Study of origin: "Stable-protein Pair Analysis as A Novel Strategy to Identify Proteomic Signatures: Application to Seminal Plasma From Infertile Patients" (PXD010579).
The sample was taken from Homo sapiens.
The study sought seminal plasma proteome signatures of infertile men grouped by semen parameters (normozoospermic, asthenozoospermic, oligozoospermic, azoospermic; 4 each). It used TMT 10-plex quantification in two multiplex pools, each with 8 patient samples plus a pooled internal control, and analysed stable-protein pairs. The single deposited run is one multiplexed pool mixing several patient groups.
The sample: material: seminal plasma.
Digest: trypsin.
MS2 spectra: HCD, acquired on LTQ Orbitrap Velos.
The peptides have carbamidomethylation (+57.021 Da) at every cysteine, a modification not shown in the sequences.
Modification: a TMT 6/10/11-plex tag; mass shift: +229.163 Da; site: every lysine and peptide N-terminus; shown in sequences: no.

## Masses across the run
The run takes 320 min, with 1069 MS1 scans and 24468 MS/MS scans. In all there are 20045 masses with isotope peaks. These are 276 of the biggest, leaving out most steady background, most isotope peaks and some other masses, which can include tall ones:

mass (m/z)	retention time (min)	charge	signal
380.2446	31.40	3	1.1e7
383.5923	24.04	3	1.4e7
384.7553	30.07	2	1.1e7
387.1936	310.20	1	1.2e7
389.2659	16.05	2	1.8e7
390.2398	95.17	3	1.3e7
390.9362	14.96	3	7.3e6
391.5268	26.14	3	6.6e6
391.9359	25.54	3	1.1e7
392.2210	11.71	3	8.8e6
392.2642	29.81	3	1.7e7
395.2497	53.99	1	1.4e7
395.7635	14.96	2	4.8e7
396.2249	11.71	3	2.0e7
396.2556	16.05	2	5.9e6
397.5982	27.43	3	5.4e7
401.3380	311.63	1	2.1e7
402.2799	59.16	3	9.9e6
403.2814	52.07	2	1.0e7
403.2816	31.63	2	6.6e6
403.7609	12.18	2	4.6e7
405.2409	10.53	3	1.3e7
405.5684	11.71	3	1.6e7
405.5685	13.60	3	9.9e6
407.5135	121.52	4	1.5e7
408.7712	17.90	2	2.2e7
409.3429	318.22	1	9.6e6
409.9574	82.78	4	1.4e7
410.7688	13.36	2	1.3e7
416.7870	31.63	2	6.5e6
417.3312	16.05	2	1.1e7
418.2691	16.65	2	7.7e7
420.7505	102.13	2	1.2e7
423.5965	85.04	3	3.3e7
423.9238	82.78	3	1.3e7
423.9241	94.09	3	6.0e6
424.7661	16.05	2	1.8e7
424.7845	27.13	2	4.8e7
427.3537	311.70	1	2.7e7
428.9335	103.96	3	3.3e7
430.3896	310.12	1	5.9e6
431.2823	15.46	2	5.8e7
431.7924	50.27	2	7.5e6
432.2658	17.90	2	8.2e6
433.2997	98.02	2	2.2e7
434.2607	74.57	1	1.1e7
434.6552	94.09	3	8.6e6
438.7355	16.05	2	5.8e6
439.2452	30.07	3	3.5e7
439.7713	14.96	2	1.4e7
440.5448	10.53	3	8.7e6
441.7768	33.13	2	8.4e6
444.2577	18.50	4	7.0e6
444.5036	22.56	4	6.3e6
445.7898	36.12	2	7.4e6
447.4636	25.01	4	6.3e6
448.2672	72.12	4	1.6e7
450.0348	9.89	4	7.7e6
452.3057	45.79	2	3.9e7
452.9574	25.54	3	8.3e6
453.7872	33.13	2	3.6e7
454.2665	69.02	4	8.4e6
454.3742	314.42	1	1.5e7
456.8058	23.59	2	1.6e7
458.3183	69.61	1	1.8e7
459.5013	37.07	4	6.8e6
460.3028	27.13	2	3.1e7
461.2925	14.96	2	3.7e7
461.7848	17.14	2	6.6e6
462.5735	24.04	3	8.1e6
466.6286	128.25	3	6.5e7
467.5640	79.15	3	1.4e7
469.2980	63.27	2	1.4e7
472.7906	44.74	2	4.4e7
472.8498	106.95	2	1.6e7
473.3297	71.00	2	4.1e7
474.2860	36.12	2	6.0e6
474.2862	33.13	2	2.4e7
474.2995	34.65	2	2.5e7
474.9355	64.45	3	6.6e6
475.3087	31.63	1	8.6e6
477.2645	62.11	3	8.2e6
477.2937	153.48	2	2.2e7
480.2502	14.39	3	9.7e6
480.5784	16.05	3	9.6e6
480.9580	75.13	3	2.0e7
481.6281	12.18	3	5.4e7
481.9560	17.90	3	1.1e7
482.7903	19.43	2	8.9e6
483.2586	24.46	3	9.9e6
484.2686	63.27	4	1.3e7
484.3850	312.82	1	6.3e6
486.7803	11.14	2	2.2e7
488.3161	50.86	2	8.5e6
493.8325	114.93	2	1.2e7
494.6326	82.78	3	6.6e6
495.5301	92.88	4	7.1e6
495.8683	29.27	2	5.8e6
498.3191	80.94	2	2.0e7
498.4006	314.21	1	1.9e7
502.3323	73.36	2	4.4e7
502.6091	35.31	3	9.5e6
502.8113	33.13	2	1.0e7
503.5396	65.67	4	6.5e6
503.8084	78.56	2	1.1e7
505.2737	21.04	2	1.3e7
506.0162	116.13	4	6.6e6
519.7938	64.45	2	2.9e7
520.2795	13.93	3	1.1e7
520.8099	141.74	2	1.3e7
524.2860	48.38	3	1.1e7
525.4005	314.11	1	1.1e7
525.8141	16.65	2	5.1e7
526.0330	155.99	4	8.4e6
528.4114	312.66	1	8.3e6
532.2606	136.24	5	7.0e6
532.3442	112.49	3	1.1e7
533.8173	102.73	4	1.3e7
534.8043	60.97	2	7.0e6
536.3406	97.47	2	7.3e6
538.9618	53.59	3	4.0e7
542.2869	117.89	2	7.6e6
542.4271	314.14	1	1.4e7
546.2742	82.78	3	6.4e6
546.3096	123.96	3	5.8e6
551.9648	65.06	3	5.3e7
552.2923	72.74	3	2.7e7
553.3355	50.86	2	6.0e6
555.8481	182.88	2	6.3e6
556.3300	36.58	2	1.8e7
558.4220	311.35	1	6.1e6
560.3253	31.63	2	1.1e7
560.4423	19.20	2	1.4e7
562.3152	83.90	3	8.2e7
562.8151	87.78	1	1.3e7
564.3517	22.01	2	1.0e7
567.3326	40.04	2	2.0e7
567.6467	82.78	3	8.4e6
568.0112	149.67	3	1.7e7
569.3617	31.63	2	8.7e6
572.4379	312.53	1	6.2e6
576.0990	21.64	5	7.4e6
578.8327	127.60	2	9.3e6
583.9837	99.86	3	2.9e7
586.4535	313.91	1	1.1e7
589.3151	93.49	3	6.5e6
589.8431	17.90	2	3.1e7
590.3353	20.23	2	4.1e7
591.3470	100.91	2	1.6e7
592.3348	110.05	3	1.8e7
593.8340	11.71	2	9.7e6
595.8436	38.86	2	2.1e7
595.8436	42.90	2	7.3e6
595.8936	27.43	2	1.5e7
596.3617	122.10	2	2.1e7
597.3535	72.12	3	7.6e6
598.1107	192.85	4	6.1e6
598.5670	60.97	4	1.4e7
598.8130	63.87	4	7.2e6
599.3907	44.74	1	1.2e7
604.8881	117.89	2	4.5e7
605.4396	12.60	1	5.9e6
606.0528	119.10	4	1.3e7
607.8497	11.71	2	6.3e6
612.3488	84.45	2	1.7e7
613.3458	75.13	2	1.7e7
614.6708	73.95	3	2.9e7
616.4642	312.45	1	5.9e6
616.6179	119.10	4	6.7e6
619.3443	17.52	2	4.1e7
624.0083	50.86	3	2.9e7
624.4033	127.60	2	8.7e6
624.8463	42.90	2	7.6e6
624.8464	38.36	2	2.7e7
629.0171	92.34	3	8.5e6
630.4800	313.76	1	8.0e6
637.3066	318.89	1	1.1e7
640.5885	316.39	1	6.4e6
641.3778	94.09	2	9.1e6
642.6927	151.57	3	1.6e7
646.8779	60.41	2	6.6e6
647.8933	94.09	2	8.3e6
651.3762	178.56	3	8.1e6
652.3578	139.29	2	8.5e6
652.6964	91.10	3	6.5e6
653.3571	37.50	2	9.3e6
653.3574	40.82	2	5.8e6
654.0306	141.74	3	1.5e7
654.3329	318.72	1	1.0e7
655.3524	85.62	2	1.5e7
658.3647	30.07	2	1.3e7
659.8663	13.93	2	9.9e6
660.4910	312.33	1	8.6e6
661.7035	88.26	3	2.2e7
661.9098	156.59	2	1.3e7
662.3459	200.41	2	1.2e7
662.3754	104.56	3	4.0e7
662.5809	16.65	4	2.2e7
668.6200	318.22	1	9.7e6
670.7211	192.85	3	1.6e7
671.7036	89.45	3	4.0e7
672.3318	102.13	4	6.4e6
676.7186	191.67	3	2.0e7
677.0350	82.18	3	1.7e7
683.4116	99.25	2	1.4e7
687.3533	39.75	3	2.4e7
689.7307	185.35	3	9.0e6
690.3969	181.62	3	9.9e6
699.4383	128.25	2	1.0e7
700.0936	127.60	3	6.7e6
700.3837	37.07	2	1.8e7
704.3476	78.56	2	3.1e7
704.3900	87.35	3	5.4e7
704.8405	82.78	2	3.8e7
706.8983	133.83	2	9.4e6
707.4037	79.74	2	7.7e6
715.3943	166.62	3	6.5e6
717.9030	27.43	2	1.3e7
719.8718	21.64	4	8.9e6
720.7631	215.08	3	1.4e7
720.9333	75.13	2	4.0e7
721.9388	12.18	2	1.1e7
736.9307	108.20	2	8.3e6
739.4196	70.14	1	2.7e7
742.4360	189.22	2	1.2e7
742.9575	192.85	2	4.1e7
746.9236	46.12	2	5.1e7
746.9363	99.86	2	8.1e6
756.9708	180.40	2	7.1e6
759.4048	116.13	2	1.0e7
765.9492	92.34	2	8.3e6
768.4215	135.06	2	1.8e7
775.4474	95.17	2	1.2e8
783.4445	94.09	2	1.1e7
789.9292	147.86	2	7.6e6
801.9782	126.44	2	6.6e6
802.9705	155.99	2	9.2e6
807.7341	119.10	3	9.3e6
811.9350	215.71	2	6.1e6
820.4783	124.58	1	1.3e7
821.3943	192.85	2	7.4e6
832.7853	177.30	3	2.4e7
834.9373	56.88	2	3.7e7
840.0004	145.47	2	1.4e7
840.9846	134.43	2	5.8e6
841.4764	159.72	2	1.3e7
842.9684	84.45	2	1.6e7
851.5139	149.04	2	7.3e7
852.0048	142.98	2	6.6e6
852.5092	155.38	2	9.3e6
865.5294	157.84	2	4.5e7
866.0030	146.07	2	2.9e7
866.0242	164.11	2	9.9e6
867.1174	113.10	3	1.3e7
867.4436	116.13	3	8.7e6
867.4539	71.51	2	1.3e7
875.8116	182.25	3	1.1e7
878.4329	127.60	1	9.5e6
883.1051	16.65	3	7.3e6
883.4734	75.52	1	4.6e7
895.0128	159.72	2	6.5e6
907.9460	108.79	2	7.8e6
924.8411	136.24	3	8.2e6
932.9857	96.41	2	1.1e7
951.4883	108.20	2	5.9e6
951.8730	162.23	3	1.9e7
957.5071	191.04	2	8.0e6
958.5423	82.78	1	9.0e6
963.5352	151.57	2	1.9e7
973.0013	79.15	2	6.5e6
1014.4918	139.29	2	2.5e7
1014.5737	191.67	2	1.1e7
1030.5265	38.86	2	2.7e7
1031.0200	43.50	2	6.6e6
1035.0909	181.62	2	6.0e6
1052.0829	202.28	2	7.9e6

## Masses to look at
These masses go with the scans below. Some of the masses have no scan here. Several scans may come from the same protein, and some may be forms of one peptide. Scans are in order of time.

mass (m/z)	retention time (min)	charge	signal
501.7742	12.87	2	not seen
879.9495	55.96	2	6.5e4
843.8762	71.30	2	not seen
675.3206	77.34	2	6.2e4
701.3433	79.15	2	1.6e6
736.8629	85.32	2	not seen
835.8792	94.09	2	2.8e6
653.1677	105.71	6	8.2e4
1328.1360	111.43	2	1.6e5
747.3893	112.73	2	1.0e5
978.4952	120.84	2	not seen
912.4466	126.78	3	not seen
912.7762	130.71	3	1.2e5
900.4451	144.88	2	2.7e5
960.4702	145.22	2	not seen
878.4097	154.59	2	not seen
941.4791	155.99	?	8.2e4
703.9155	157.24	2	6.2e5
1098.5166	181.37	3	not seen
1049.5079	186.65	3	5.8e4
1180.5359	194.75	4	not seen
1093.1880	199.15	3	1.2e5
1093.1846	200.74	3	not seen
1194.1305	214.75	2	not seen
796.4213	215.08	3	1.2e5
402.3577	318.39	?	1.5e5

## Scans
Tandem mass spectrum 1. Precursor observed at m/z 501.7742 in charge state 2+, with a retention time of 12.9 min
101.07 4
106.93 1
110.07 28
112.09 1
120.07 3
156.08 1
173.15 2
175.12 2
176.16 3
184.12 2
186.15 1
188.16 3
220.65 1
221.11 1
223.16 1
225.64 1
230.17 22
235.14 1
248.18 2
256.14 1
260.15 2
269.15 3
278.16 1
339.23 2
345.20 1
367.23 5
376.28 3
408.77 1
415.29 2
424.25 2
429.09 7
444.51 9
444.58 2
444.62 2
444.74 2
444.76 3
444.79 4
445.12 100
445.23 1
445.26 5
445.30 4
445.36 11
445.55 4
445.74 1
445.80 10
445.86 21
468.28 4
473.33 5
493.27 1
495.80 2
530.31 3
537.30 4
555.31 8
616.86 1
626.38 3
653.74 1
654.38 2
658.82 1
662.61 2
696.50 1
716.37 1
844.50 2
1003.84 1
Identified fragments: y1 +T = 120.07; y2 +T = 221.11; b1 +H = 367.23; b2 +T = 468.28; b3 +S = 555.31; b4 +V = 654.38; b3-H2O = 537.30; a1 = 339.23; a4 = 626.38; immonium Q = 101.07; immonium H = 110.07; tag ion = 230.17
Likeliest peptide: HTSVQTT
Chance of being right: 80%
Source protein: Fibronectin (FN1, P02751), if the peptide is right

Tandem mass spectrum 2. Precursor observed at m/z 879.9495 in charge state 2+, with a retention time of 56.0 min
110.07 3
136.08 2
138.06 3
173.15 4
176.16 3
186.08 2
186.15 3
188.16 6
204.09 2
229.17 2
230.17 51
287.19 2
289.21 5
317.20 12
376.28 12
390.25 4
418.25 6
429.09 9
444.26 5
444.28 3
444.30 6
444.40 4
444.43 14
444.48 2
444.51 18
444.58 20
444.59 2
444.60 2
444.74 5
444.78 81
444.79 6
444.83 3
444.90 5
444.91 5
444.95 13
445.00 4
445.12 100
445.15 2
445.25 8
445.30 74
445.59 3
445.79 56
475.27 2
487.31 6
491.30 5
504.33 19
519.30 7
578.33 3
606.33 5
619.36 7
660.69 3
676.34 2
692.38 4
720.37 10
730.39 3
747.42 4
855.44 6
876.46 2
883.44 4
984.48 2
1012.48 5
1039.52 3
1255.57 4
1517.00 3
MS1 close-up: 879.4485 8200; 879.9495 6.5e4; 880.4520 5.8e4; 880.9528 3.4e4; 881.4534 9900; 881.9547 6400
Identified fragments: y1 +K = 376.28; y2 +Q = 504.33; y3 +D = 619.36; y4 +Q = 747.42; y5 +E = 876.46; y6 +Y = 1039.52; b1 +S = 317.20; b2 +T = 418.25; b3 +T = 519.30; b4 +S = 606.33; b5 +N = 720.37; b6 +Y = 883.44; b7 +E = 1012.48; b9 +QD = 1255.57; y2-NH3 = 487.31; y4-NH3 = 730.39; a1 = 289.21; a2 = 390.25; a3 = 491.30; a4 = 578.33; a5 = 692.38; a6 = 855.44; a7 = 984.48; immonium Y = 136.08; tag ion = 230.17
Likeliest peptide: STTSNYEQDQK
Chance of being right: 99%
Source protein: Fibronectin (FN1, P02751)

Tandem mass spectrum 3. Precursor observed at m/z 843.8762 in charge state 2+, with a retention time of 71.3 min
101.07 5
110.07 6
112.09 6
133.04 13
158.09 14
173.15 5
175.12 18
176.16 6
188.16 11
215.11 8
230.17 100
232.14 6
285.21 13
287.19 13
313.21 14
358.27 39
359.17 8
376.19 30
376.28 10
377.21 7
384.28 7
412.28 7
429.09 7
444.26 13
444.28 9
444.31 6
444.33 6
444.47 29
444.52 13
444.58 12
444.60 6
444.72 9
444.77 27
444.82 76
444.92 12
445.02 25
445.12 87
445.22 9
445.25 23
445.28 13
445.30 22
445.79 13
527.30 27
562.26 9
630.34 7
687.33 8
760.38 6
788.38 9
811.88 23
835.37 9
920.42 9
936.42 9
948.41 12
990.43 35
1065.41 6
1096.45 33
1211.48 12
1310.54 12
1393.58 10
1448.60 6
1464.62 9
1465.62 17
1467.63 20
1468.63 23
Identified fragments: y1 +R = 175.12; y2 +G = 232.14; y4 +GS = 376.19; y6 +GE = 562.26; y8 +CL = 835.37; y9 +T = 936.42; y10 +C = 1096.45; y11 +D = 1211.48; y12 +V = 1310.54; b1 +M(+15.99) = 377.21; y1-NH3 = 158.09; y2-NH3 = 215.11; y4-NH3 = 359.17; b2-CH4SO = 412.28; b3-CH4SO = 527.30; b4-CH4SO = 687.33; b5-CH4SO = 788.38; b6-CH4SO = 948.41; parent-CH4SO^2 = 811.88; immonium R-NH3 = 112.09; immonium C(cam) = 133.04; tag ion = 230.17
Likeliest peptide: M(+15.99)VDCTCLGEGSGR
Chance of being right: 99%
Source protein: Fibronectin (FN1, P02751)

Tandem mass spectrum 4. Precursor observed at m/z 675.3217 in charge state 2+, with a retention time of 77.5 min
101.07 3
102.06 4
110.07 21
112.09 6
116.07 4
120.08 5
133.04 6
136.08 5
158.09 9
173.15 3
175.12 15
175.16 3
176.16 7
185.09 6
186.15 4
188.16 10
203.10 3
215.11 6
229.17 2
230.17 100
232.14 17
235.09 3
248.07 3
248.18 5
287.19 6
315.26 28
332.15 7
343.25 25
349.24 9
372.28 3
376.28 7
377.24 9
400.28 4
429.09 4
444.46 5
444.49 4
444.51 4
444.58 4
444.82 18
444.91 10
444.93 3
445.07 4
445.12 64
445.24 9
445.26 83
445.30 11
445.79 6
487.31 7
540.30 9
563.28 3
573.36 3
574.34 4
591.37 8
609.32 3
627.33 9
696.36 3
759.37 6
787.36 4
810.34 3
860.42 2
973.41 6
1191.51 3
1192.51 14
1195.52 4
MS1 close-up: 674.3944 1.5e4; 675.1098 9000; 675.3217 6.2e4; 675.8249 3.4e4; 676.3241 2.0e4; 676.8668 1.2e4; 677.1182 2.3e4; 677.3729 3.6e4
Identified fragments: y1 +R = 175.12; y2 +G = 232.14; y5 +TTE = 563.28; y7 +SC = 810.34; y8 +Y = 973.41; b1 +F = 377.24; b2 +Y = 540.30; b3 +S = 627.33; b4 +C = 787.36; y1-NH3 = 158.09; y2-NH3 = 215.11; b3-H2O = 609.32; a1 = 349.24; a4 = 759.37; immonium E = 102.06; immonium R-NH3 = 112.09; immonium F = 120.08; immonium C(cam) = 133.04; immonium Y = 136.08; tag ion = 230.17
Likeliest peptide: FYSCTTEGR
Chance of being right: 99%
Source protein: Fibronectin (FN1, P02751)

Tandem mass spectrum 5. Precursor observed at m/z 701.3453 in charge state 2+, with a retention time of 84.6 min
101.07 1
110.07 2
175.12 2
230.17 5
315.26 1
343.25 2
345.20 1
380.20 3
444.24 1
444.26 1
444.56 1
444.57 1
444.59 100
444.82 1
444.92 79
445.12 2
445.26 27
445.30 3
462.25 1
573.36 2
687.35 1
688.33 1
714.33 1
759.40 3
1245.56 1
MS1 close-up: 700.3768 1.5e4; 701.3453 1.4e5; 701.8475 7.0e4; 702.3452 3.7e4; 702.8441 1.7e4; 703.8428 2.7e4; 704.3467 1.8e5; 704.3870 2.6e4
Identified fragments: y1 +R = 175.12; b1 +L = 343.25; a1 = 315.26; tag ion = 230.17
Likeliest peptide: LVCTCYGGSR
Chance of being right: 55%
Source protein: Fibronectin (FN1, P02751), if the peptide is right

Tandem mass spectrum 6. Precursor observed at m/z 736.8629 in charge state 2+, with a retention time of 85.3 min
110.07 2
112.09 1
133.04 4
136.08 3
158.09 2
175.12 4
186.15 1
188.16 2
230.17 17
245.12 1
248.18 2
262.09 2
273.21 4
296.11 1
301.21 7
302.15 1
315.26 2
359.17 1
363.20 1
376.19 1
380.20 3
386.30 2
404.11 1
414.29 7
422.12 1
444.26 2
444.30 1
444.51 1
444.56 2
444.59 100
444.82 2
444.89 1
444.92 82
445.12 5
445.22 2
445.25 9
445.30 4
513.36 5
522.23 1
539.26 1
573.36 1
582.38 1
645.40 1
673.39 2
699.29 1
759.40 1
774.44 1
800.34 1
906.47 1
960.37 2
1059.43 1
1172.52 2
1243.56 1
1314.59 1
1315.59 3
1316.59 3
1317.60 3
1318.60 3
Identified fragments: y1 +R = 175.12; y4 +GGS = 376.19; y5 +Y = 539.26; y6 +C = 699.29; y7 +T = 800.34; y8 +C = 960.37; y9 +V = 1059.43; y10 +L = 1172.52; b1 +A = 301.21; b2 +L = 414.29; b3 +V = 513.36; b4 +C = 673.39; b5 +T = 774.44; y1-NH3 = 158.09; y2-NH3 = 245.12; y3-NH3 = 302.15; y4-NH3 = 359.17; y5-NH3 = 522.23; a1 = 273.21; a2 = 386.30; a4 = 645.40; immonium R-NH3 = 112.09; immonium C(cam) = 133.04; immonium Y = 136.08; tag ion = 230.17
Likeliest peptide: ALVCTCYGGSR
Chance of being right: 99%
Source protein: Fibronectin (FN1, P02751)

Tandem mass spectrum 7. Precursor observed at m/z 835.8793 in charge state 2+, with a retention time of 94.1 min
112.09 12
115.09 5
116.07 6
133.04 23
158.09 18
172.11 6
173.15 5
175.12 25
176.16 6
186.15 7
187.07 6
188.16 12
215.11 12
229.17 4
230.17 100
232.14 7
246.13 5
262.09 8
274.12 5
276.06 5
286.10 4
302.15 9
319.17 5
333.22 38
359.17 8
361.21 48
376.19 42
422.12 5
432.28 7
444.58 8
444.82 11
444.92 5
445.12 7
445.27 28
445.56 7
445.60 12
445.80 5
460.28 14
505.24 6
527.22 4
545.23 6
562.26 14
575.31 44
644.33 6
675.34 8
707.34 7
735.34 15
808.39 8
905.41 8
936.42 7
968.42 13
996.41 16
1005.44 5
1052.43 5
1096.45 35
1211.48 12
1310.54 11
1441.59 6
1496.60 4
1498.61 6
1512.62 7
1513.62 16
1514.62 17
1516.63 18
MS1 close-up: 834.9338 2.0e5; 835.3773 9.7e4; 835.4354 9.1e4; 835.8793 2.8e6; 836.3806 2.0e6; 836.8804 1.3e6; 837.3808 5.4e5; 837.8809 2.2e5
Relative to scan 3, the neutral mass is about 15.99 Da lighter. Recurring here: scan 3's y1, y2, y4, y6, y9, y10, y11 and y12. Moved by the same mass: scan 3's b1 to 361.21.
Identified fragments: y1 +R = 175.12; y2 +G = 232.14; y3 +S = 319.17; y4 +G = 376.19; y5 +E = 505.24; y6 +G = 562.26; y7 +L = 675.34; y9 +TC = 936.42; y10 +C = 1096.45; y11 +D = 1211.48; y12 +V = 1310.54; b1 +M = 361.21; b2 +V = 460.28; b3 +D = 575.31; b4 +C = 735.34; b6 +TC = 996.41; y1-NH3 = 158.09; y2-NH3 = 215.11; y3-NH3 = 302.15; y4-NH3 = 359.17; y6-NH3 = 545.23; a1 = 333.22; a2 = 432.28; a4 = 707.34; a6 = 968.42; int GE = 187.07; int CL-CO = 246.13; int CT = 262.09; int CL = 274.12; int DC = 276.06; int CTC = 422.12; immonium R-NH3 = 112.09; immonium C(cam) = 133.04; tag ion = 230.17
Likeliest peptide: MVDCTCLGEGSGR
Chance of being right: 99%
Source protein: Fibronectin (FN1, P02751)

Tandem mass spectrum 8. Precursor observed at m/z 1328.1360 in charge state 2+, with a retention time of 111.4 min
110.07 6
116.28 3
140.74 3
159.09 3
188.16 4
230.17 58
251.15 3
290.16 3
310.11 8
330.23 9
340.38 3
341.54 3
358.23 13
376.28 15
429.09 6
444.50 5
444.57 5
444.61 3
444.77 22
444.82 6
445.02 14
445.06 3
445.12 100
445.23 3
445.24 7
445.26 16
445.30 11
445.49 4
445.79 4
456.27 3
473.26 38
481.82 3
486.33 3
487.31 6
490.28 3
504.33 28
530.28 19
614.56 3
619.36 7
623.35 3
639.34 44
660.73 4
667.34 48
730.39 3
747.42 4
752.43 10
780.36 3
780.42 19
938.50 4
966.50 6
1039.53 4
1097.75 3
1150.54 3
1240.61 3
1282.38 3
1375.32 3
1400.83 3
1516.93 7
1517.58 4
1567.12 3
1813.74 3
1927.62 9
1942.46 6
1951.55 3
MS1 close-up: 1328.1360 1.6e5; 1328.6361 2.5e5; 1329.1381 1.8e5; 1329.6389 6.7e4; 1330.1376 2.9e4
Relative to scan 2, the neutral mass is about 896.37 Da heavier. Recurring here: scan 2's y1, y2, y3, y4 and y6.
Identified fragments: y1 +K = 376.28; y2 +Q = 504.33; y3 +D = 619.36; y4 +Q = 747.42; y6 +YE = 1039.53; y8 +SN = 1240.61; b1 +Q = 358.23; b2 +D = 473.26; b3 +G = 530.28; b4 +H = 667.34; b5 +L = 780.42; b6 +W = 966.50; y2-H2O = 486.33; y2-NH3 = 487.31; y4-NH3 = 730.39; a1 = 330.23; a2 = 445.26; a4 = 639.34; a5 = 752.43; a6 = 938.50; int DGH = 310.11; immonium H = 110.07; immonium W = 159.09; tag ion = 230.17
Likeliest peptide: QDGHLWCSTTSNYEQDQK
Chance of being right: 99%
Source protein: Fibronectin (FN1, P02751)

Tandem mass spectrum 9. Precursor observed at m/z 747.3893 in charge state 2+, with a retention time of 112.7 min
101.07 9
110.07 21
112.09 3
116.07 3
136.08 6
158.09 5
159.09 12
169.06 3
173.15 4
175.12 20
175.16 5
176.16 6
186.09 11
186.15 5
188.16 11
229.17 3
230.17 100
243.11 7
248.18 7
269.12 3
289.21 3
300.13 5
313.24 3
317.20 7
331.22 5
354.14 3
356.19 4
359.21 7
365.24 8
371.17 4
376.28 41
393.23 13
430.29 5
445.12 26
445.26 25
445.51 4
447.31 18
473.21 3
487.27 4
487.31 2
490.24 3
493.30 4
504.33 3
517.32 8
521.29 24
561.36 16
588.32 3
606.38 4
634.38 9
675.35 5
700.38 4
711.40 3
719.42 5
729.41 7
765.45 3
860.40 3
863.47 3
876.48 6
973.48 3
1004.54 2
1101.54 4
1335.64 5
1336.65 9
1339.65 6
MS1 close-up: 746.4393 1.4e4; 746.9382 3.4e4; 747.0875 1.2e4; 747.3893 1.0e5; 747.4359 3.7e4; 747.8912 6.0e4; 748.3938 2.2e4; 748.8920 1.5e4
Identified fragments: y1 +R = 175.12; y3 +WE = 490.24; y6 +NQQ = 860.40; y7 +I = 973.48; y8 +Q = 1101.54; b1 +Y = 393.23; b2 +Q = 521.29; b3 +I = 634.38; b5 +NQ = 876.48; b6 +Q = 1004.54; y1-NH3 = 158.09; y3-NH3 = 473.21; a1 = 365.24; a2 = 493.30; a3 = 606.38; int QIN = 356.19; int NQQ = 371.17; immonium Q = 101.07; immonium R-NH3 = 112.09; immonium Y = 136.08; immonium W = 159.09; tag ion = 230.17
Likeliest peptide: YQINQQWER
Chance of being right: 99%
Source protein: Fibronectin (FN1, P02751)

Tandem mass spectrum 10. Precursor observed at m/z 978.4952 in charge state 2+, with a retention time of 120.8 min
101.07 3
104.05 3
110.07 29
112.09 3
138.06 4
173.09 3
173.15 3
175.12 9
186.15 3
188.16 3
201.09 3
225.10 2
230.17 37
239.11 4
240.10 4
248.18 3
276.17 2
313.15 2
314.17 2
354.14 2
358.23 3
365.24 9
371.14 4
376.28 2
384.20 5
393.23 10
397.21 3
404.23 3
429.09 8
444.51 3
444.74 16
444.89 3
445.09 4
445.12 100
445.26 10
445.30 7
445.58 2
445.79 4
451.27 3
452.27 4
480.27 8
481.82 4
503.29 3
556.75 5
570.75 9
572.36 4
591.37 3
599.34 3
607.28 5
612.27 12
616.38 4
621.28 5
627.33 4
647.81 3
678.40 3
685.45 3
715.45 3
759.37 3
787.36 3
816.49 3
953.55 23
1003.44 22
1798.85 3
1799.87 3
Identified fragments: y1 +R = 175.12; y2 +T = 276.17; y3 +Q = 404.23; y4 +V = 503.29; y5 +L = 616.38; y6 +V = 715.45; y7 +T = 816.49; y8 +H = 953.55; b1 +Y = 393.23; b2 +S = 480.27; b3 +F = 627.33; b4 +C = 787.36; b6 +TD = 1003.44; b7^2 +H = 570.75; b8^2 +T = 621.28; b8-H2O^2 = 612.27; a1 = 365.24; a2 = 452.27; a3 = 599.34; a4 = 759.37; int TDH = 354.14; int HTVL = 451.27; immonium Q = 101.07; immonium H = 110.07; immonium R-NH3 = 112.09; tag ion = 230.17
Likeliest peptide: YSFCTDHTVLVQTR
Chance of being right: 99%
Source protein: Fibronectin (FN1, P02751)

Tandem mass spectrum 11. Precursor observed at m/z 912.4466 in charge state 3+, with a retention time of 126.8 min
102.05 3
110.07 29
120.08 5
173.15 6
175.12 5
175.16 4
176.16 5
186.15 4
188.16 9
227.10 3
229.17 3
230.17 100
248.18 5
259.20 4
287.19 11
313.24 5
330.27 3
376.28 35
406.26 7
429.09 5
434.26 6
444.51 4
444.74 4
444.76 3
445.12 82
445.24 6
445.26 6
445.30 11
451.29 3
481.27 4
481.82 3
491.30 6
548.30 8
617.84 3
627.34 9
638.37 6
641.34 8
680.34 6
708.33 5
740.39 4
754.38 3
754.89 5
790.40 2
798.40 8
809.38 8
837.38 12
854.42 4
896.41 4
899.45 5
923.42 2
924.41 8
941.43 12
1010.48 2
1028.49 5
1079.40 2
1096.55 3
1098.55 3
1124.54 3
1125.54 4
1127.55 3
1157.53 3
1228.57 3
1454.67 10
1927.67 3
Identified fragments: y1 +K = 376.28; y2 +D = 491.30; y3 +F = 638.37; y4 +C = 798.40; y5 +T = 899.45; y6 +E = 1028.49; y7 +E = 1157.53; y8 +A = 1228.57; y10 +PE = 1454.67; b1 +G = 287.19; b2 +F = 434.26; b3 +N = 548.30; b4 +C = 708.33; b5 +E = 837.38; b6 +S = 924.41; b7^2 +K = 641.34; b9^2 +PE = 754.38; b11^2 +AE = 854.42; y6-H2O = 1010.48; a1 = 259.20; a2 = 406.26; a4 = 680.34; a5 = 809.38; a6 = 896.41; immonium E = 102.05; immonium F = 120.08; tag ion = 230.17; b9^2 isotope = 754.89
Likeliest peptide: GFNCESKPEAEETCFDK
Chance of being right: 99%
Source protein: Fibronectin (FN1, P02751)

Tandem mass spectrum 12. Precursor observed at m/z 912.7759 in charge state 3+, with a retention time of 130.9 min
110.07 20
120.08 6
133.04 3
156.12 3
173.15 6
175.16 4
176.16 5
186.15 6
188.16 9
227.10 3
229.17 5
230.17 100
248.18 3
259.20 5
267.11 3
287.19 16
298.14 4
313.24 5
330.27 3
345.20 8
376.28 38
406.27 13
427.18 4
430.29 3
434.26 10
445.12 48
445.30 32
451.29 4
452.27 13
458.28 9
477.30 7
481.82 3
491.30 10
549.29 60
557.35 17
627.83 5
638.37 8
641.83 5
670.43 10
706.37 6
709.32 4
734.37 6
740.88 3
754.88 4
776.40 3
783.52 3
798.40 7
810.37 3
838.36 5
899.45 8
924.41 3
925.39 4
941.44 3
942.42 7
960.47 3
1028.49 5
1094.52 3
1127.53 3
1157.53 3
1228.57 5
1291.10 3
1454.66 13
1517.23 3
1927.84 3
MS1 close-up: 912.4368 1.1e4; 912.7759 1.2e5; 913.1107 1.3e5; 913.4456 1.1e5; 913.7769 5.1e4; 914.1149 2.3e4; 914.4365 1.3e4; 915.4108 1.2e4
Against scan 11, the neutral mass is about 0.99 Da heavier. Shared peaks include scan 11's y2, y3, y4, y5, y6, y7, y8 and y10. Moved by the same mass, divided by the ion's charge: scan 11's b3 to 549.29, b4 to 709.32, b5 to 838.36, b6 to 925.39, b7^2 to 641.83.
Identified fragments: y1 +K = 376.28; y2 +D = 491.30; y3 +F = 638.37; y4 +C = 798.40; y5 +T = 899.45; y6 +E = 1028.49; y7 +E = 1157.53; y8 +A = 1228.57; y10 +PE = 1454.66; y14^2 = 1094.52; b1 +G = 287.19; b2 +F = 434.26; b3 +N(+0.98) = 549.29; b4 +C = 709.32; b5 +E = 838.36; b6 +S = 925.39; b7^2 +K = 641.83; b9^2 +PE = 754.88; a1 = 259.20; a2 = 406.27; a5 = 810.37; int PEA = 298.14; int PEAE = 427.18; int CESK = 734.37; immonium F = 120.08; immonium C(cam) = 133.04; tag ion = 230.17
Likeliest peptide: GFN(+0.98)CESKPEAEETCFDK
Chance of being right: 99%
Source protein: Fibronectin (FN1, P02751)

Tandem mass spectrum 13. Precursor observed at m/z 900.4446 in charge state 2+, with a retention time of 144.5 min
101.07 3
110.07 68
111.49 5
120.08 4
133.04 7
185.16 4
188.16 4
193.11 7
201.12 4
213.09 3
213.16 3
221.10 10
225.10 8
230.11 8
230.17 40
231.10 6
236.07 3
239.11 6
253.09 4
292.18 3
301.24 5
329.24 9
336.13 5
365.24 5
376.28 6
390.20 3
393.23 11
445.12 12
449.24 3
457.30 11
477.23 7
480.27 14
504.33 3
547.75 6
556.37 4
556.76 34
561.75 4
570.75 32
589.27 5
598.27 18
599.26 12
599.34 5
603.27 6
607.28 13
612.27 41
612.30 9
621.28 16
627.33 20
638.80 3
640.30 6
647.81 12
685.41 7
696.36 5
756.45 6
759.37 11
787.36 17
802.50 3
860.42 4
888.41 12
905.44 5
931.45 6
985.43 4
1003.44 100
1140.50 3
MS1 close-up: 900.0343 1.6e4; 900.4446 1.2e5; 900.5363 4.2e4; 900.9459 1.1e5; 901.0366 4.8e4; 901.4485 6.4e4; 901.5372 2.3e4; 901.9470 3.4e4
Compared with scan 10, this peptide measures about 156.10 Da lighter. Recurring here: scan 10's b1, b2, b3, b4, b6, b7^2 and b8^2.
Identified fragments: b1 +Y = 393.23; b2 +S = 480.27; b3 +F = 627.33; b4 +C = 787.36; b5 +T = 888.41; b6 +D = 1003.44; b7 +H = 1140.50; b7^2 = 570.75; b8^2 +T = 621.28; y2-H2O = 230.11; y2-NH3 = 231.10; b6-H2O = 985.43; b7-H2O^2 = 561.75; b8-H2O^2 = 612.27; a1 = 365.24; a3 = 599.34; a4 = 759.37; a5 = 860.42; int VL-CO = 185.16; int TV = 201.12; int VL = 213.16; int HT-H2O = 221.10; int DH-CO = 225.10; int HT = 239.11; int DH = 253.09; immonium Q = 101.07; immonium H = 110.07; immonium F = 120.08; immonium C(cam) = 133.04; tag ion = 230.17
Likeliest peptide: YSFCTDHTVLVQT
Chance of being right: 99%
Source protein: Fibronectin (FN1, P02751)

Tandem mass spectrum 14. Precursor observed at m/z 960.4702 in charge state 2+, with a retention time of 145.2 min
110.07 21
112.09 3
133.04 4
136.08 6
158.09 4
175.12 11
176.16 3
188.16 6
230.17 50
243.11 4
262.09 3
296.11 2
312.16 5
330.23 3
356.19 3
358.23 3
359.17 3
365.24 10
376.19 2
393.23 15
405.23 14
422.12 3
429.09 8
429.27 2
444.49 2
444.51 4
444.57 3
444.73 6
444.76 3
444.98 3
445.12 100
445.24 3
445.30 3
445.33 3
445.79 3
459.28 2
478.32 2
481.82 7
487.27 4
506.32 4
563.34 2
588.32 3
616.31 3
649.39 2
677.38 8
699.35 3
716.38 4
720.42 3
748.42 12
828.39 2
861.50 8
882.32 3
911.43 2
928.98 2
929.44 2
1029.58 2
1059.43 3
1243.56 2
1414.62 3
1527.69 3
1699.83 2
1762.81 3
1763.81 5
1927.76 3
Compared with scan 6, the neutral mass is about 447.21 Da heavier. Shared peaks include that scan's y1, y4 and y9. Moved by the same mass: that scan's b1 to 748.42 (b5 here), b2 to 861.50 (b6 here).
Identified fragments: y1 +R = 175.12; y4 +GGS = 376.19; y9 = 1059.43; y11 +AL = 1243.56; y13 +GN = 1414.62; y14 +L = 1527.69; b1 +Y = 393.23; b2 +L = 506.32; b3 +G = 563.34; b4 +N = 677.38; b5 +A = 748.42; b6 +L = 861.50; y1-NH3 = 158.09; y4-NH3 = 359.17; a1 = 365.24; a2 = 478.32; a4 = 649.39; a5 = 720.42; int GNA = 243.11; int LGNA = 356.19; int CTC = 422.12; immonium R-NH3 = 112.09; immonium C(cam) = 133.04; immonium Y = 136.08; tag ion = 230.17
Likeliest peptide: YLGNALVCTCYGGSR
Chance of being right: 99%
Source protein: Fibronectin (FN1, P02751)

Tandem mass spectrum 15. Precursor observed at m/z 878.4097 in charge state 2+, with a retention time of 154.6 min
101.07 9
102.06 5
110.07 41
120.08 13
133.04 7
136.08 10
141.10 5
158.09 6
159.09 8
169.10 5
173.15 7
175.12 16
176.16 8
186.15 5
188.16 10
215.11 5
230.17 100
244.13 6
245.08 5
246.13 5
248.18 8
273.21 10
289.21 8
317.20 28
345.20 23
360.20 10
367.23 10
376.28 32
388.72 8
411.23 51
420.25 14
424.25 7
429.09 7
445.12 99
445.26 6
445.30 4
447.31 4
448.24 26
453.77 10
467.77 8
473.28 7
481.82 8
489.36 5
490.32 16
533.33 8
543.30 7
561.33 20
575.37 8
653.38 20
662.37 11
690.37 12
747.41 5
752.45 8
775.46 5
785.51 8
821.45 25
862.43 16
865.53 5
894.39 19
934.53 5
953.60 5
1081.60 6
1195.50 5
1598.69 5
Identified fragments: y1 +R = 175.12; y4 +GAG = 360.20; y5 +I = 473.28; y8 +CTC = 894.39; y10 +WD = 1195.50; b1 +S = 317.20; b2 +M = 448.24; b3 +I = 561.33; b4 +W = 747.41; b5 +D = 862.43; y1-NH3 = 158.09; y2-NH3 = 215.11; a1 = 289.21; a2 = 420.25; a3 = 533.33; immonium C(cam) = 133.04; immonium W = 159.09; tag ion = 230.17
Likeliest peptide: SMIWDCTCIGAGR
Chance of being right: 99%
Source protein: Fibronectin (FN1, P02751)

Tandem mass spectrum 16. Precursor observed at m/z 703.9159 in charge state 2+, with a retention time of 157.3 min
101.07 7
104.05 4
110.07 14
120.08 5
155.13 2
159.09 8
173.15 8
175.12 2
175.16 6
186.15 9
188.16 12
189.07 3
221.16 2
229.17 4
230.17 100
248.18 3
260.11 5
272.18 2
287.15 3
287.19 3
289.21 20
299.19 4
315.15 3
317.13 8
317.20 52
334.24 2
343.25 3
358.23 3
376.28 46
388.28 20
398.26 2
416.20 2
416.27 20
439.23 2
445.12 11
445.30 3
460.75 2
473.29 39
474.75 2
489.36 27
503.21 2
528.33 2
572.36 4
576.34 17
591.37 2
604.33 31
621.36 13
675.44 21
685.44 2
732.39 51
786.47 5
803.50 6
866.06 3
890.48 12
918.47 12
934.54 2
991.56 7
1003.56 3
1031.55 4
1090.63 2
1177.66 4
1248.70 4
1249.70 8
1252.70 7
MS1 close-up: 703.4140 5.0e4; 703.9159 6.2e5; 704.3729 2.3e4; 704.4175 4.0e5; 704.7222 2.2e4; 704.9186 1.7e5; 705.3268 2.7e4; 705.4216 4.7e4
Identified fragments: y1 +K = 376.28; y2 +L = 489.36; y3 +W = 675.44; y4 +Q = 803.50; y5 +M = 934.54; y6 +G = 991.56; y7 +V = 1090.63; b1 +S = 317.20; b2 +V = 416.27; b3 +G = 473.29; b4 +M = 604.33; b5 +Q = 732.39; b6 +W = 918.47; b7 +L = 1031.55; y4-NH3 = 786.47; b2-H2O = 398.26; a1 = 289.21; a2 = 388.28; a3 = 445.30; a4 = 576.34; a6 = 890.48; a7 = 1003.56; int GM = 189.07; int MQ = 260.11; int QW-CO = 287.15; int QW = 315.15; int GMQ = 317.13; int VGMQ = 416.20; int GMQW = 503.21; immonium Q = 101.07; immonium M = 104.05; immonium W = 159.09; tag ion = 230.17
Likeliest peptide: SVGMQWLK
Chance of being right: 99%
Source protein: Fibronectin (FN1, P02751)

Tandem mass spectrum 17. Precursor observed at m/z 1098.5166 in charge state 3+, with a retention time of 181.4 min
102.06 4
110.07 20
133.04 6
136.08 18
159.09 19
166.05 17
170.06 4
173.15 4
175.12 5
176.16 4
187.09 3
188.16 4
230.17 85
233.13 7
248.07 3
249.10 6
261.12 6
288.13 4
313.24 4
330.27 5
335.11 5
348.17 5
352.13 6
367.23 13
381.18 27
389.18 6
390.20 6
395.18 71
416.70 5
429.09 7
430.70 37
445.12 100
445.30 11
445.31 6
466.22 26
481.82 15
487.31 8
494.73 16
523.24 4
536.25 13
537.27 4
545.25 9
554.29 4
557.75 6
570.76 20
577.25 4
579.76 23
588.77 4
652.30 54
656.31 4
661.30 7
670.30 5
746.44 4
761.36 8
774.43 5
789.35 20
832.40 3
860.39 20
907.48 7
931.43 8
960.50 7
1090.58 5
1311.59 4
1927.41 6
Identified fragments: y1 +M(+15.99) = 166.05; y2 +W = 352.13; b1 +C = 390.20; b2 +F = 537.27; b3 +D = 652.30; b4 +H = 789.35; b4^2 = 395.18; b5 +A = 860.39; b5^2 = 430.70; b6 +A = 931.43; b6^2 = 466.22; b7^2 +G = 494.73; b8^2 +T = 545.25; b9^2 +S = 588.77; b10^2 +Y = 670.30; y2-CH4SO = 288.13; y7-CH4SO = 1090.58; b8-H2O^2 = 536.25; b9-H2O^2 = 579.76; b10-H2O^2 = 661.30; a4 = 761.36; a5 = 832.40; int PY-CO = 233.13; int PY = 261.12; int PYQ = 389.18; int EK = 487.31; int KPYQ = 746.44; int TWEK = 774.43; immonium E = 102.06; immonium H = 110.07; immonium C(cam) = 133.04; immonium Y = 136.08; immonium W = 159.09; tag ion = 230.17
Likeliest peptide: CFDHAAGTSYVVGETWEKPYQGWM(+15.99)
Chance of being right: 70%
Alternative assignments: CFDHAAGTSYVVGETWEKPYQGW(+15.99)M (30%)
Localization is not certain.
Source protein: Fibronectin (FN1, P02751)

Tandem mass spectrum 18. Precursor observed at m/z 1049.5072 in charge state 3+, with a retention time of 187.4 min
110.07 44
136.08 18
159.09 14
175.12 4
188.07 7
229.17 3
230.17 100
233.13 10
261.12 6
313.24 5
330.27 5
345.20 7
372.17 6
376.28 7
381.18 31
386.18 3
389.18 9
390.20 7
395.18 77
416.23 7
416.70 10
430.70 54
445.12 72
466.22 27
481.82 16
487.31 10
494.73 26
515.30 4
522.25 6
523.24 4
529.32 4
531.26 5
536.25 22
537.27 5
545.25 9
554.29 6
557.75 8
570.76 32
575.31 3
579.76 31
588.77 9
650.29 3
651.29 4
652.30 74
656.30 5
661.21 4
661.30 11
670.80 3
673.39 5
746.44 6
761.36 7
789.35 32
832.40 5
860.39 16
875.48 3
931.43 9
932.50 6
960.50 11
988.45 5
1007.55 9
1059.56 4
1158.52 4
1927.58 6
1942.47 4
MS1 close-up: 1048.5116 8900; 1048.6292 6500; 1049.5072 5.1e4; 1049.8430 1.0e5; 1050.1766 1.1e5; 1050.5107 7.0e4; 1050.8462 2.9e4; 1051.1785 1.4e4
Identified fragments: y5 = 650.29; y6 +K = 1007.55; b1 +C = 390.20; b2 +F = 537.27; b3 +D = 652.30; b4 +H = 789.35; b4^2 = 395.18; b5 +A = 860.39; b5^2 = 430.70; b6 +A = 931.43; b6^2 = 466.22; b7 +G = 988.45; b7^2 = 494.73; b8^2 +T = 545.25; b9^2 +S = 588.77; y3-H2O = 372.17; b4-H2O^2 = 386.18; b8-H2O^2 = 536.25; b9-H2O = 1158.52; b9-H2O^2 = 579.76; b10-H2O^2 = 661.30; a4 = 761.36; a5 = 832.40; int PY-CO = 233.13; int PY = 261.12; int PYQ = 389.18; int EK = 487.31; int WEK = 673.39; int KPYQ = 746.44; immonium H = 110.07; immonium Y = 136.08; immonium W = 159.09; tag ion = 230.17
Likeliest peptide: CFDHAAGTSYVVGETWEKPYQGW
Chance of being right: 99%
Source protein: Fibronectin (FN1, P02751)

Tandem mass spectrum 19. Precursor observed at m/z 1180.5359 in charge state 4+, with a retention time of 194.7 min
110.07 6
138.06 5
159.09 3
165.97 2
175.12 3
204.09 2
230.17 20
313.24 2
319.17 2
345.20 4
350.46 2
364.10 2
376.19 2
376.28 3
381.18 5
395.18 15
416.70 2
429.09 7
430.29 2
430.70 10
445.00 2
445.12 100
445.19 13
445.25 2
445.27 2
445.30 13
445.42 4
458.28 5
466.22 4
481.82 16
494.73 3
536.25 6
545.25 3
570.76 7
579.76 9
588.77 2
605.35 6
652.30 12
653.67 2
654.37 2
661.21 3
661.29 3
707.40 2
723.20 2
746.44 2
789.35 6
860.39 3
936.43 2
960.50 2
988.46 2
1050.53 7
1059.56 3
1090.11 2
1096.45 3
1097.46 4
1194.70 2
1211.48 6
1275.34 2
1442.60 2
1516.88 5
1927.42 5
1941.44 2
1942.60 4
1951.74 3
Identified fragments: y1 +R = 175.12; y3 +SG = 319.17; y4 +G = 376.19; y9 = 936.43; y10 +C = 1096.45; y11 +D = 1211.48; b3 +CFD = 652.30; b4 +H = 789.35; b4^2 = 395.18; b5 +A = 860.39; b5^2 = 430.70; b6^2 +A = 466.22; b7 +G = 988.46; b7^2 = 494.73; b8^2 +T = 545.25; b9^2 +S = 588.77; b8-H2O^2 = 536.25; b9-H2O^2 = 579.76; b10-H2O^2 = 661.29; int KPYQ = 746.44; immonium H = 110.07; immonium W = 159.09; tag ion = 230.17; y10 isotope = 1097.46
Likeliest peptide: CFDHAAGTSYVVGETWEKPYQGWM(+15.99)MVDCTCLGEGSGR with an M+3 precursor
Chance of being right: 35%
Alternative assignments: CFDHAAGTSYVVGETWEKPYQGWMM(+15.99)VDCTCLGEGSGR with an M+3 precursor (30%); CFDHAAGTSYVVGETWEKPYQGW(+15.99)MMVDCTCLGEGSGR with an M+3 precursor (10%); CFDHAAGTSYVVGETW(+15.99)EKPYQGWMMVDCTCLGEGSGR with an M+3 precursor (10%)
Localization is not certain.
Source protein: Fibronectin (FN1, P02751)

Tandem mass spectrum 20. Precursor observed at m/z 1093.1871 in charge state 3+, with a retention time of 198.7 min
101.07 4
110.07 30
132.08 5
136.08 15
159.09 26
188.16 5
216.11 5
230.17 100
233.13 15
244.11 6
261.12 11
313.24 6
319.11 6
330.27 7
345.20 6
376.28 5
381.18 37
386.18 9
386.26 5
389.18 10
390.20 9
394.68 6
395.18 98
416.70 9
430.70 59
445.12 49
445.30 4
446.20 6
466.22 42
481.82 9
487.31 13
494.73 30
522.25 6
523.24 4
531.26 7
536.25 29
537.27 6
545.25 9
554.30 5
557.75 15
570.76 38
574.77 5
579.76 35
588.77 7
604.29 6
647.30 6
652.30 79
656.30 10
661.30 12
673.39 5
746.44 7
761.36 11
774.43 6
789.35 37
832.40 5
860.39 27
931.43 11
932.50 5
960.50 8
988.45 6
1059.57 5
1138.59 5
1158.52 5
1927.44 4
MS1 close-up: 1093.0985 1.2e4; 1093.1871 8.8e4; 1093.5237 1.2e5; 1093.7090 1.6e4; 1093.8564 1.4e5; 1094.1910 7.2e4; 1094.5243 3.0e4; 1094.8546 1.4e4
Compared with scan 18, the neutral mass is about 131.04 Da heavier. The peaks in common include scan 18's b5, b5^2, b6, b6^2, b7, b7^2, b8^2 and b9^2. Shifted by that mass: that scan's y6 to 1138.59 (y7 here).
Identified fragments: y7 = 1138.59; b1 +C = 390.20; b2 +F = 537.27; b3 +D = 652.30; b4 +H = 789.35; b4^2 = 395.18; b5 +A = 860.39; b5^2 = 430.70; b6 +A = 931.43; b6^2 = 466.22; b7 +G = 988.45; b7^2 = 494.73; b8^2 +T = 545.25; b9^2 +S = 588.77; b4-H2O^2 = 386.18; b8-H2O^2 = 536.25; b9-H2O = 1158.52; b9-H2O^2 = 579.76; b10-H2O^2 = 661.30; a4 = 761.36; a5 = 832.40; int GW-CO = 216.11; int PY-CO = 233.13; int GW = 244.11; int PY = 261.12; int PYQ = 389.18; int PYQG = 446.20; int EK = 487.31; int WEK = 673.39; int KPYQ = 746.44; int TWEK = 774.43; immonium Q = 101.07; immonium H = 110.07; immonium Y = 136.08; immonium W = 159.09; tag ion = 230.17
Likeliest peptide: CFDHAAGTSYVVGETWEKPYQGWM
Chance of being right: 90%
Source protein: Fibronectin (FN1, P02751)

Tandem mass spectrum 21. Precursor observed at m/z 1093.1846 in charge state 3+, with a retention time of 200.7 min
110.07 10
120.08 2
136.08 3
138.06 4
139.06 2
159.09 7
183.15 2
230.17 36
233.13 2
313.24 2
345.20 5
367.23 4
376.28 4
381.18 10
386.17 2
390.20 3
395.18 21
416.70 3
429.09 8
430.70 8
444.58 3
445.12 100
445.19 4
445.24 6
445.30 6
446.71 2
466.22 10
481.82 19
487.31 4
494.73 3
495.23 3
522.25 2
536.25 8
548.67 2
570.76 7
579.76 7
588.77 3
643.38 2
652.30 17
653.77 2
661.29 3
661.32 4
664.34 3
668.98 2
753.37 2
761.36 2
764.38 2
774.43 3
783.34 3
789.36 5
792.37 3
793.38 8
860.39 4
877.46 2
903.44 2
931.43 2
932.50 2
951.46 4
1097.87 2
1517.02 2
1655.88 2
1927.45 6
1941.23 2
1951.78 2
The same precursor as scan 20, but 2 min later. Recurring here: scan 20's b4, b4^2, b5, b5^2, b6, b6^2, b7^2 and b9^2.
Identified fragments: b1 +C = 390.20; b3 +FD = 652.30; b4 +H = 789.36; b4^2 = 395.18; b5 +A = 860.39; b5^2 = 430.70; b6 +A = 931.43; b6^2 = 466.22; b7^2 +G = 494.73; b9^2 +TS = 588.77; b4-H2O^2 = 386.17; b8-H2O^2 = 536.25; b9-H2O^2 = 579.76; b10-H2O^2 = 661.29; a4 = 761.36; a6 = 903.44; int TWEK = 774.43; immonium H = 110.07; immonium F = 120.08; immonium Y = 136.08; immonium W = 159.09; tag ion = 230.17; b7^2 isotope = 495.23
Likeliest peptide: CFDHAAGTSYVVGETWEKPYQGWM
Chance of being right: 75%
Source protein: Fibronectin (FN1, P02751), if the peptide is right

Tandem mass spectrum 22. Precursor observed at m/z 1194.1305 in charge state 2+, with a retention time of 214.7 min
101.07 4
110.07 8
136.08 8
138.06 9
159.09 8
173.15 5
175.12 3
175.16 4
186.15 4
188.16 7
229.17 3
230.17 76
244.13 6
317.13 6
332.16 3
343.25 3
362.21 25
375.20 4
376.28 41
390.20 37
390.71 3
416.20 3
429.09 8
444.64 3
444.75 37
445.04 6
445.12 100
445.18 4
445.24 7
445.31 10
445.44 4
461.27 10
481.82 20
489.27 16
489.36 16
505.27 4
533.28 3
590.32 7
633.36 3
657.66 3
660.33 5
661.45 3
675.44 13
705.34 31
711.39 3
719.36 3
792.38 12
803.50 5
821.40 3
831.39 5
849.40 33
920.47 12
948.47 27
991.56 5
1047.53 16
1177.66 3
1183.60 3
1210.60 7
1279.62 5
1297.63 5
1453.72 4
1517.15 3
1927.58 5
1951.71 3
Compared with scan 16, this peptide measures about 980.43 Da heavier. Recurring here: that scan's y1, y2, y3, y4 and y6. Shifted by that mass: scan 16's b1 to 1297.63 (b10 here), b3 to 1453.72 (b12 here).
Identified fragments: y1 +K = 376.28; y2 +L = 489.36; y3 +W = 675.44; y4 +Q = 803.50; y6 +GM = 991.56; y8 +SV = 1177.66; b1 +C = 390.20; b2 +V = 489.27; b3 +T = 590.32; b4 +D = 705.34; b5 +S = 792.38; b6 +G = 849.40; b7 +V = 948.47; b8 +V = 1047.53; b9 +Y = 1210.60; b10 +S = 1297.63; b12 +VG = 1453.72; y10-H2O^2 = 711.39; b6-H2O = 831.39; b10-H2O = 1279.62; a1 = 362.21; a2 = 461.27; a6 = 821.40; a7 = 920.47; int SGV = 244.13; int GMQ = 317.13; int VGMQ = 416.20; immonium Q = 101.07; immonium Y = 136.08; immonium W = 159.09; tag ion = 230.17
Likeliest peptide: CVTDSGVVYSVGMQWLK
Chance of being right: 99%
Source protein: Fibronectin (FN1, P02751)

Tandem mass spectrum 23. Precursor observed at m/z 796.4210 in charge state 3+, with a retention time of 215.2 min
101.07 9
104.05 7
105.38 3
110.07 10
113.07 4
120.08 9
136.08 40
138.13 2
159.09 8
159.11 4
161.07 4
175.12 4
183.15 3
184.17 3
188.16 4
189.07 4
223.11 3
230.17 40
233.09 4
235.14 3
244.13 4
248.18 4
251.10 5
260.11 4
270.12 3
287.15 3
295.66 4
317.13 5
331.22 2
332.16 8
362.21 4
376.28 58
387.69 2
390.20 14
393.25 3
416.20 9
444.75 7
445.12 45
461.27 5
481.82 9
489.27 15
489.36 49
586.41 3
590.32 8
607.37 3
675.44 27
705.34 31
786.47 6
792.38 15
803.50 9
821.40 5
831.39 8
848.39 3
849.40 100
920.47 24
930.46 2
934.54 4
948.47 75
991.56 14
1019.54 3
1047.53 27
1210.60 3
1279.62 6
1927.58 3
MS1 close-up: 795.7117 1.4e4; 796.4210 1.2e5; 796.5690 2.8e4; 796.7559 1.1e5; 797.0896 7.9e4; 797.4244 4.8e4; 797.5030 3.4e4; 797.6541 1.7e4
The same neutral mass as scan 22, at another charge and at about the same time. The peaks in common include scan 22's b7, b8, b9, y1, y2, y3, y4 and y6.
Identified fragments: y1 +K = 376.28; y2 +L = 489.36; y3 +W = 675.44; y4 +Q = 803.50; y5 +M = 934.54; y6 +G = 991.56; b1 +C = 390.20; b2 +V = 489.27; b3 +T = 590.32; b4 +D = 705.34; b5 +S = 792.38; b6 +G = 849.40; b7 +V = 948.47; b8 +V = 1047.53; b9 +Y = 1210.60; y4-NH3 = 786.47; b6-H2O = 831.39; b7-H2O = 930.46; b10-H2O = 1279.62; a1 = 362.21; a2 = 461.27; a6 = 821.40; a7 = 920.47; a8 = 1019.54; int GM-CO = 161.07; int GM = 189.07; int YS-CO = 223.11; int YS-H2O = 233.09; int SGV = 244.13; int YS = 251.10; int MQ = 260.11; int GMQ = 317.13; int VGMQ = 416.20; immonium Q = 101.07; immonium M = 104.05; immonium Y = 136.08; immonium W = 159.09; tag ion = 230.17
Likeliest peptide: CVTDSGVVYSVGMQWLK
Chance of being right: 99%
Source protein: Fibronectin (FN1, P02751)

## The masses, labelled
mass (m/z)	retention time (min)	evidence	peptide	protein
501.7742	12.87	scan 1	HTSVQTT (uncertain)	FN1, if the peptide is right
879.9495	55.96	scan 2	STTSNYEQDQK	FN1
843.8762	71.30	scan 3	M(+15.99)VDCTCLGEGSGR	FN1
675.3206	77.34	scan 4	FYSCTTEGR	FN1
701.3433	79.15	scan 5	LVCTCYGGSR (uncertain)	FN1, if the peptide is right
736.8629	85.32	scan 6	ALVCTCYGGSR	FN1
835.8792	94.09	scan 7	MVDCTCLGEGSGR	FN1
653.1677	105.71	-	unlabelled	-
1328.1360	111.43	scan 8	QDGHLWCSTTSNYEQDQK	FN1
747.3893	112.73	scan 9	YQINQQWER	FN1
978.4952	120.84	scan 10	YSFCTDHTVLVQTR	FN1
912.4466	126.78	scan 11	GFNCESKPEAEETCFDK	FN1
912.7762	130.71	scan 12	GFN(+0.98)CESKPEAEETCFDK	FN1
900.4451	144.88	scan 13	YSFCTDHTVLVQT	FN1
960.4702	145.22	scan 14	YLGNALVCTCYGGSR	FN1
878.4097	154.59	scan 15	SMIWDCTCIGAGR	FN1
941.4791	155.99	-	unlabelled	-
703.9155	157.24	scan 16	SVGMQWLK	FN1
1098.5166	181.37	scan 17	CFDHAAGTSYVVGETWEKPYQGWM(+15.99) (site uncertain)	FN1
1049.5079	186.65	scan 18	CFDHAAGTSYVVGETWEKPYQGW	FN1
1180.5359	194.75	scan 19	CFDHAAGTSYVVGETWEKPYQGWM(+15.99)MVDCTCLGEGSGR with an M+3 precursor (site uncertain)	FN1
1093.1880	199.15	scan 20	CFDHAAGTSYVVGETWEKPYQGWM	FN1
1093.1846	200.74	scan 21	CFDHAAGTSYVVGETWEKPYQGWM (uncertain)	FN1, if the peptide is right
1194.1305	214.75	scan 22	CVTDSGVVYSVGMQWLK	FN1
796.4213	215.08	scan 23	CVTDSGVVYSVGMQWLK	FN1
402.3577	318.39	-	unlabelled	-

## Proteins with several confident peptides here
- Scans 2, 3, 4, 6, 7, 8, 9, 10, 11, 12, 13, 14, 15, 16, 17, 18, 19, 20, 22 and 23: 16 peptides of Fibronectin (FN1, P02751). These scans cover residues 59-67, 69-100, 118-130, 186-222, 308-324 and 371-411 of its 2477 residues. Scans 1, 5 and 21 may belong here too.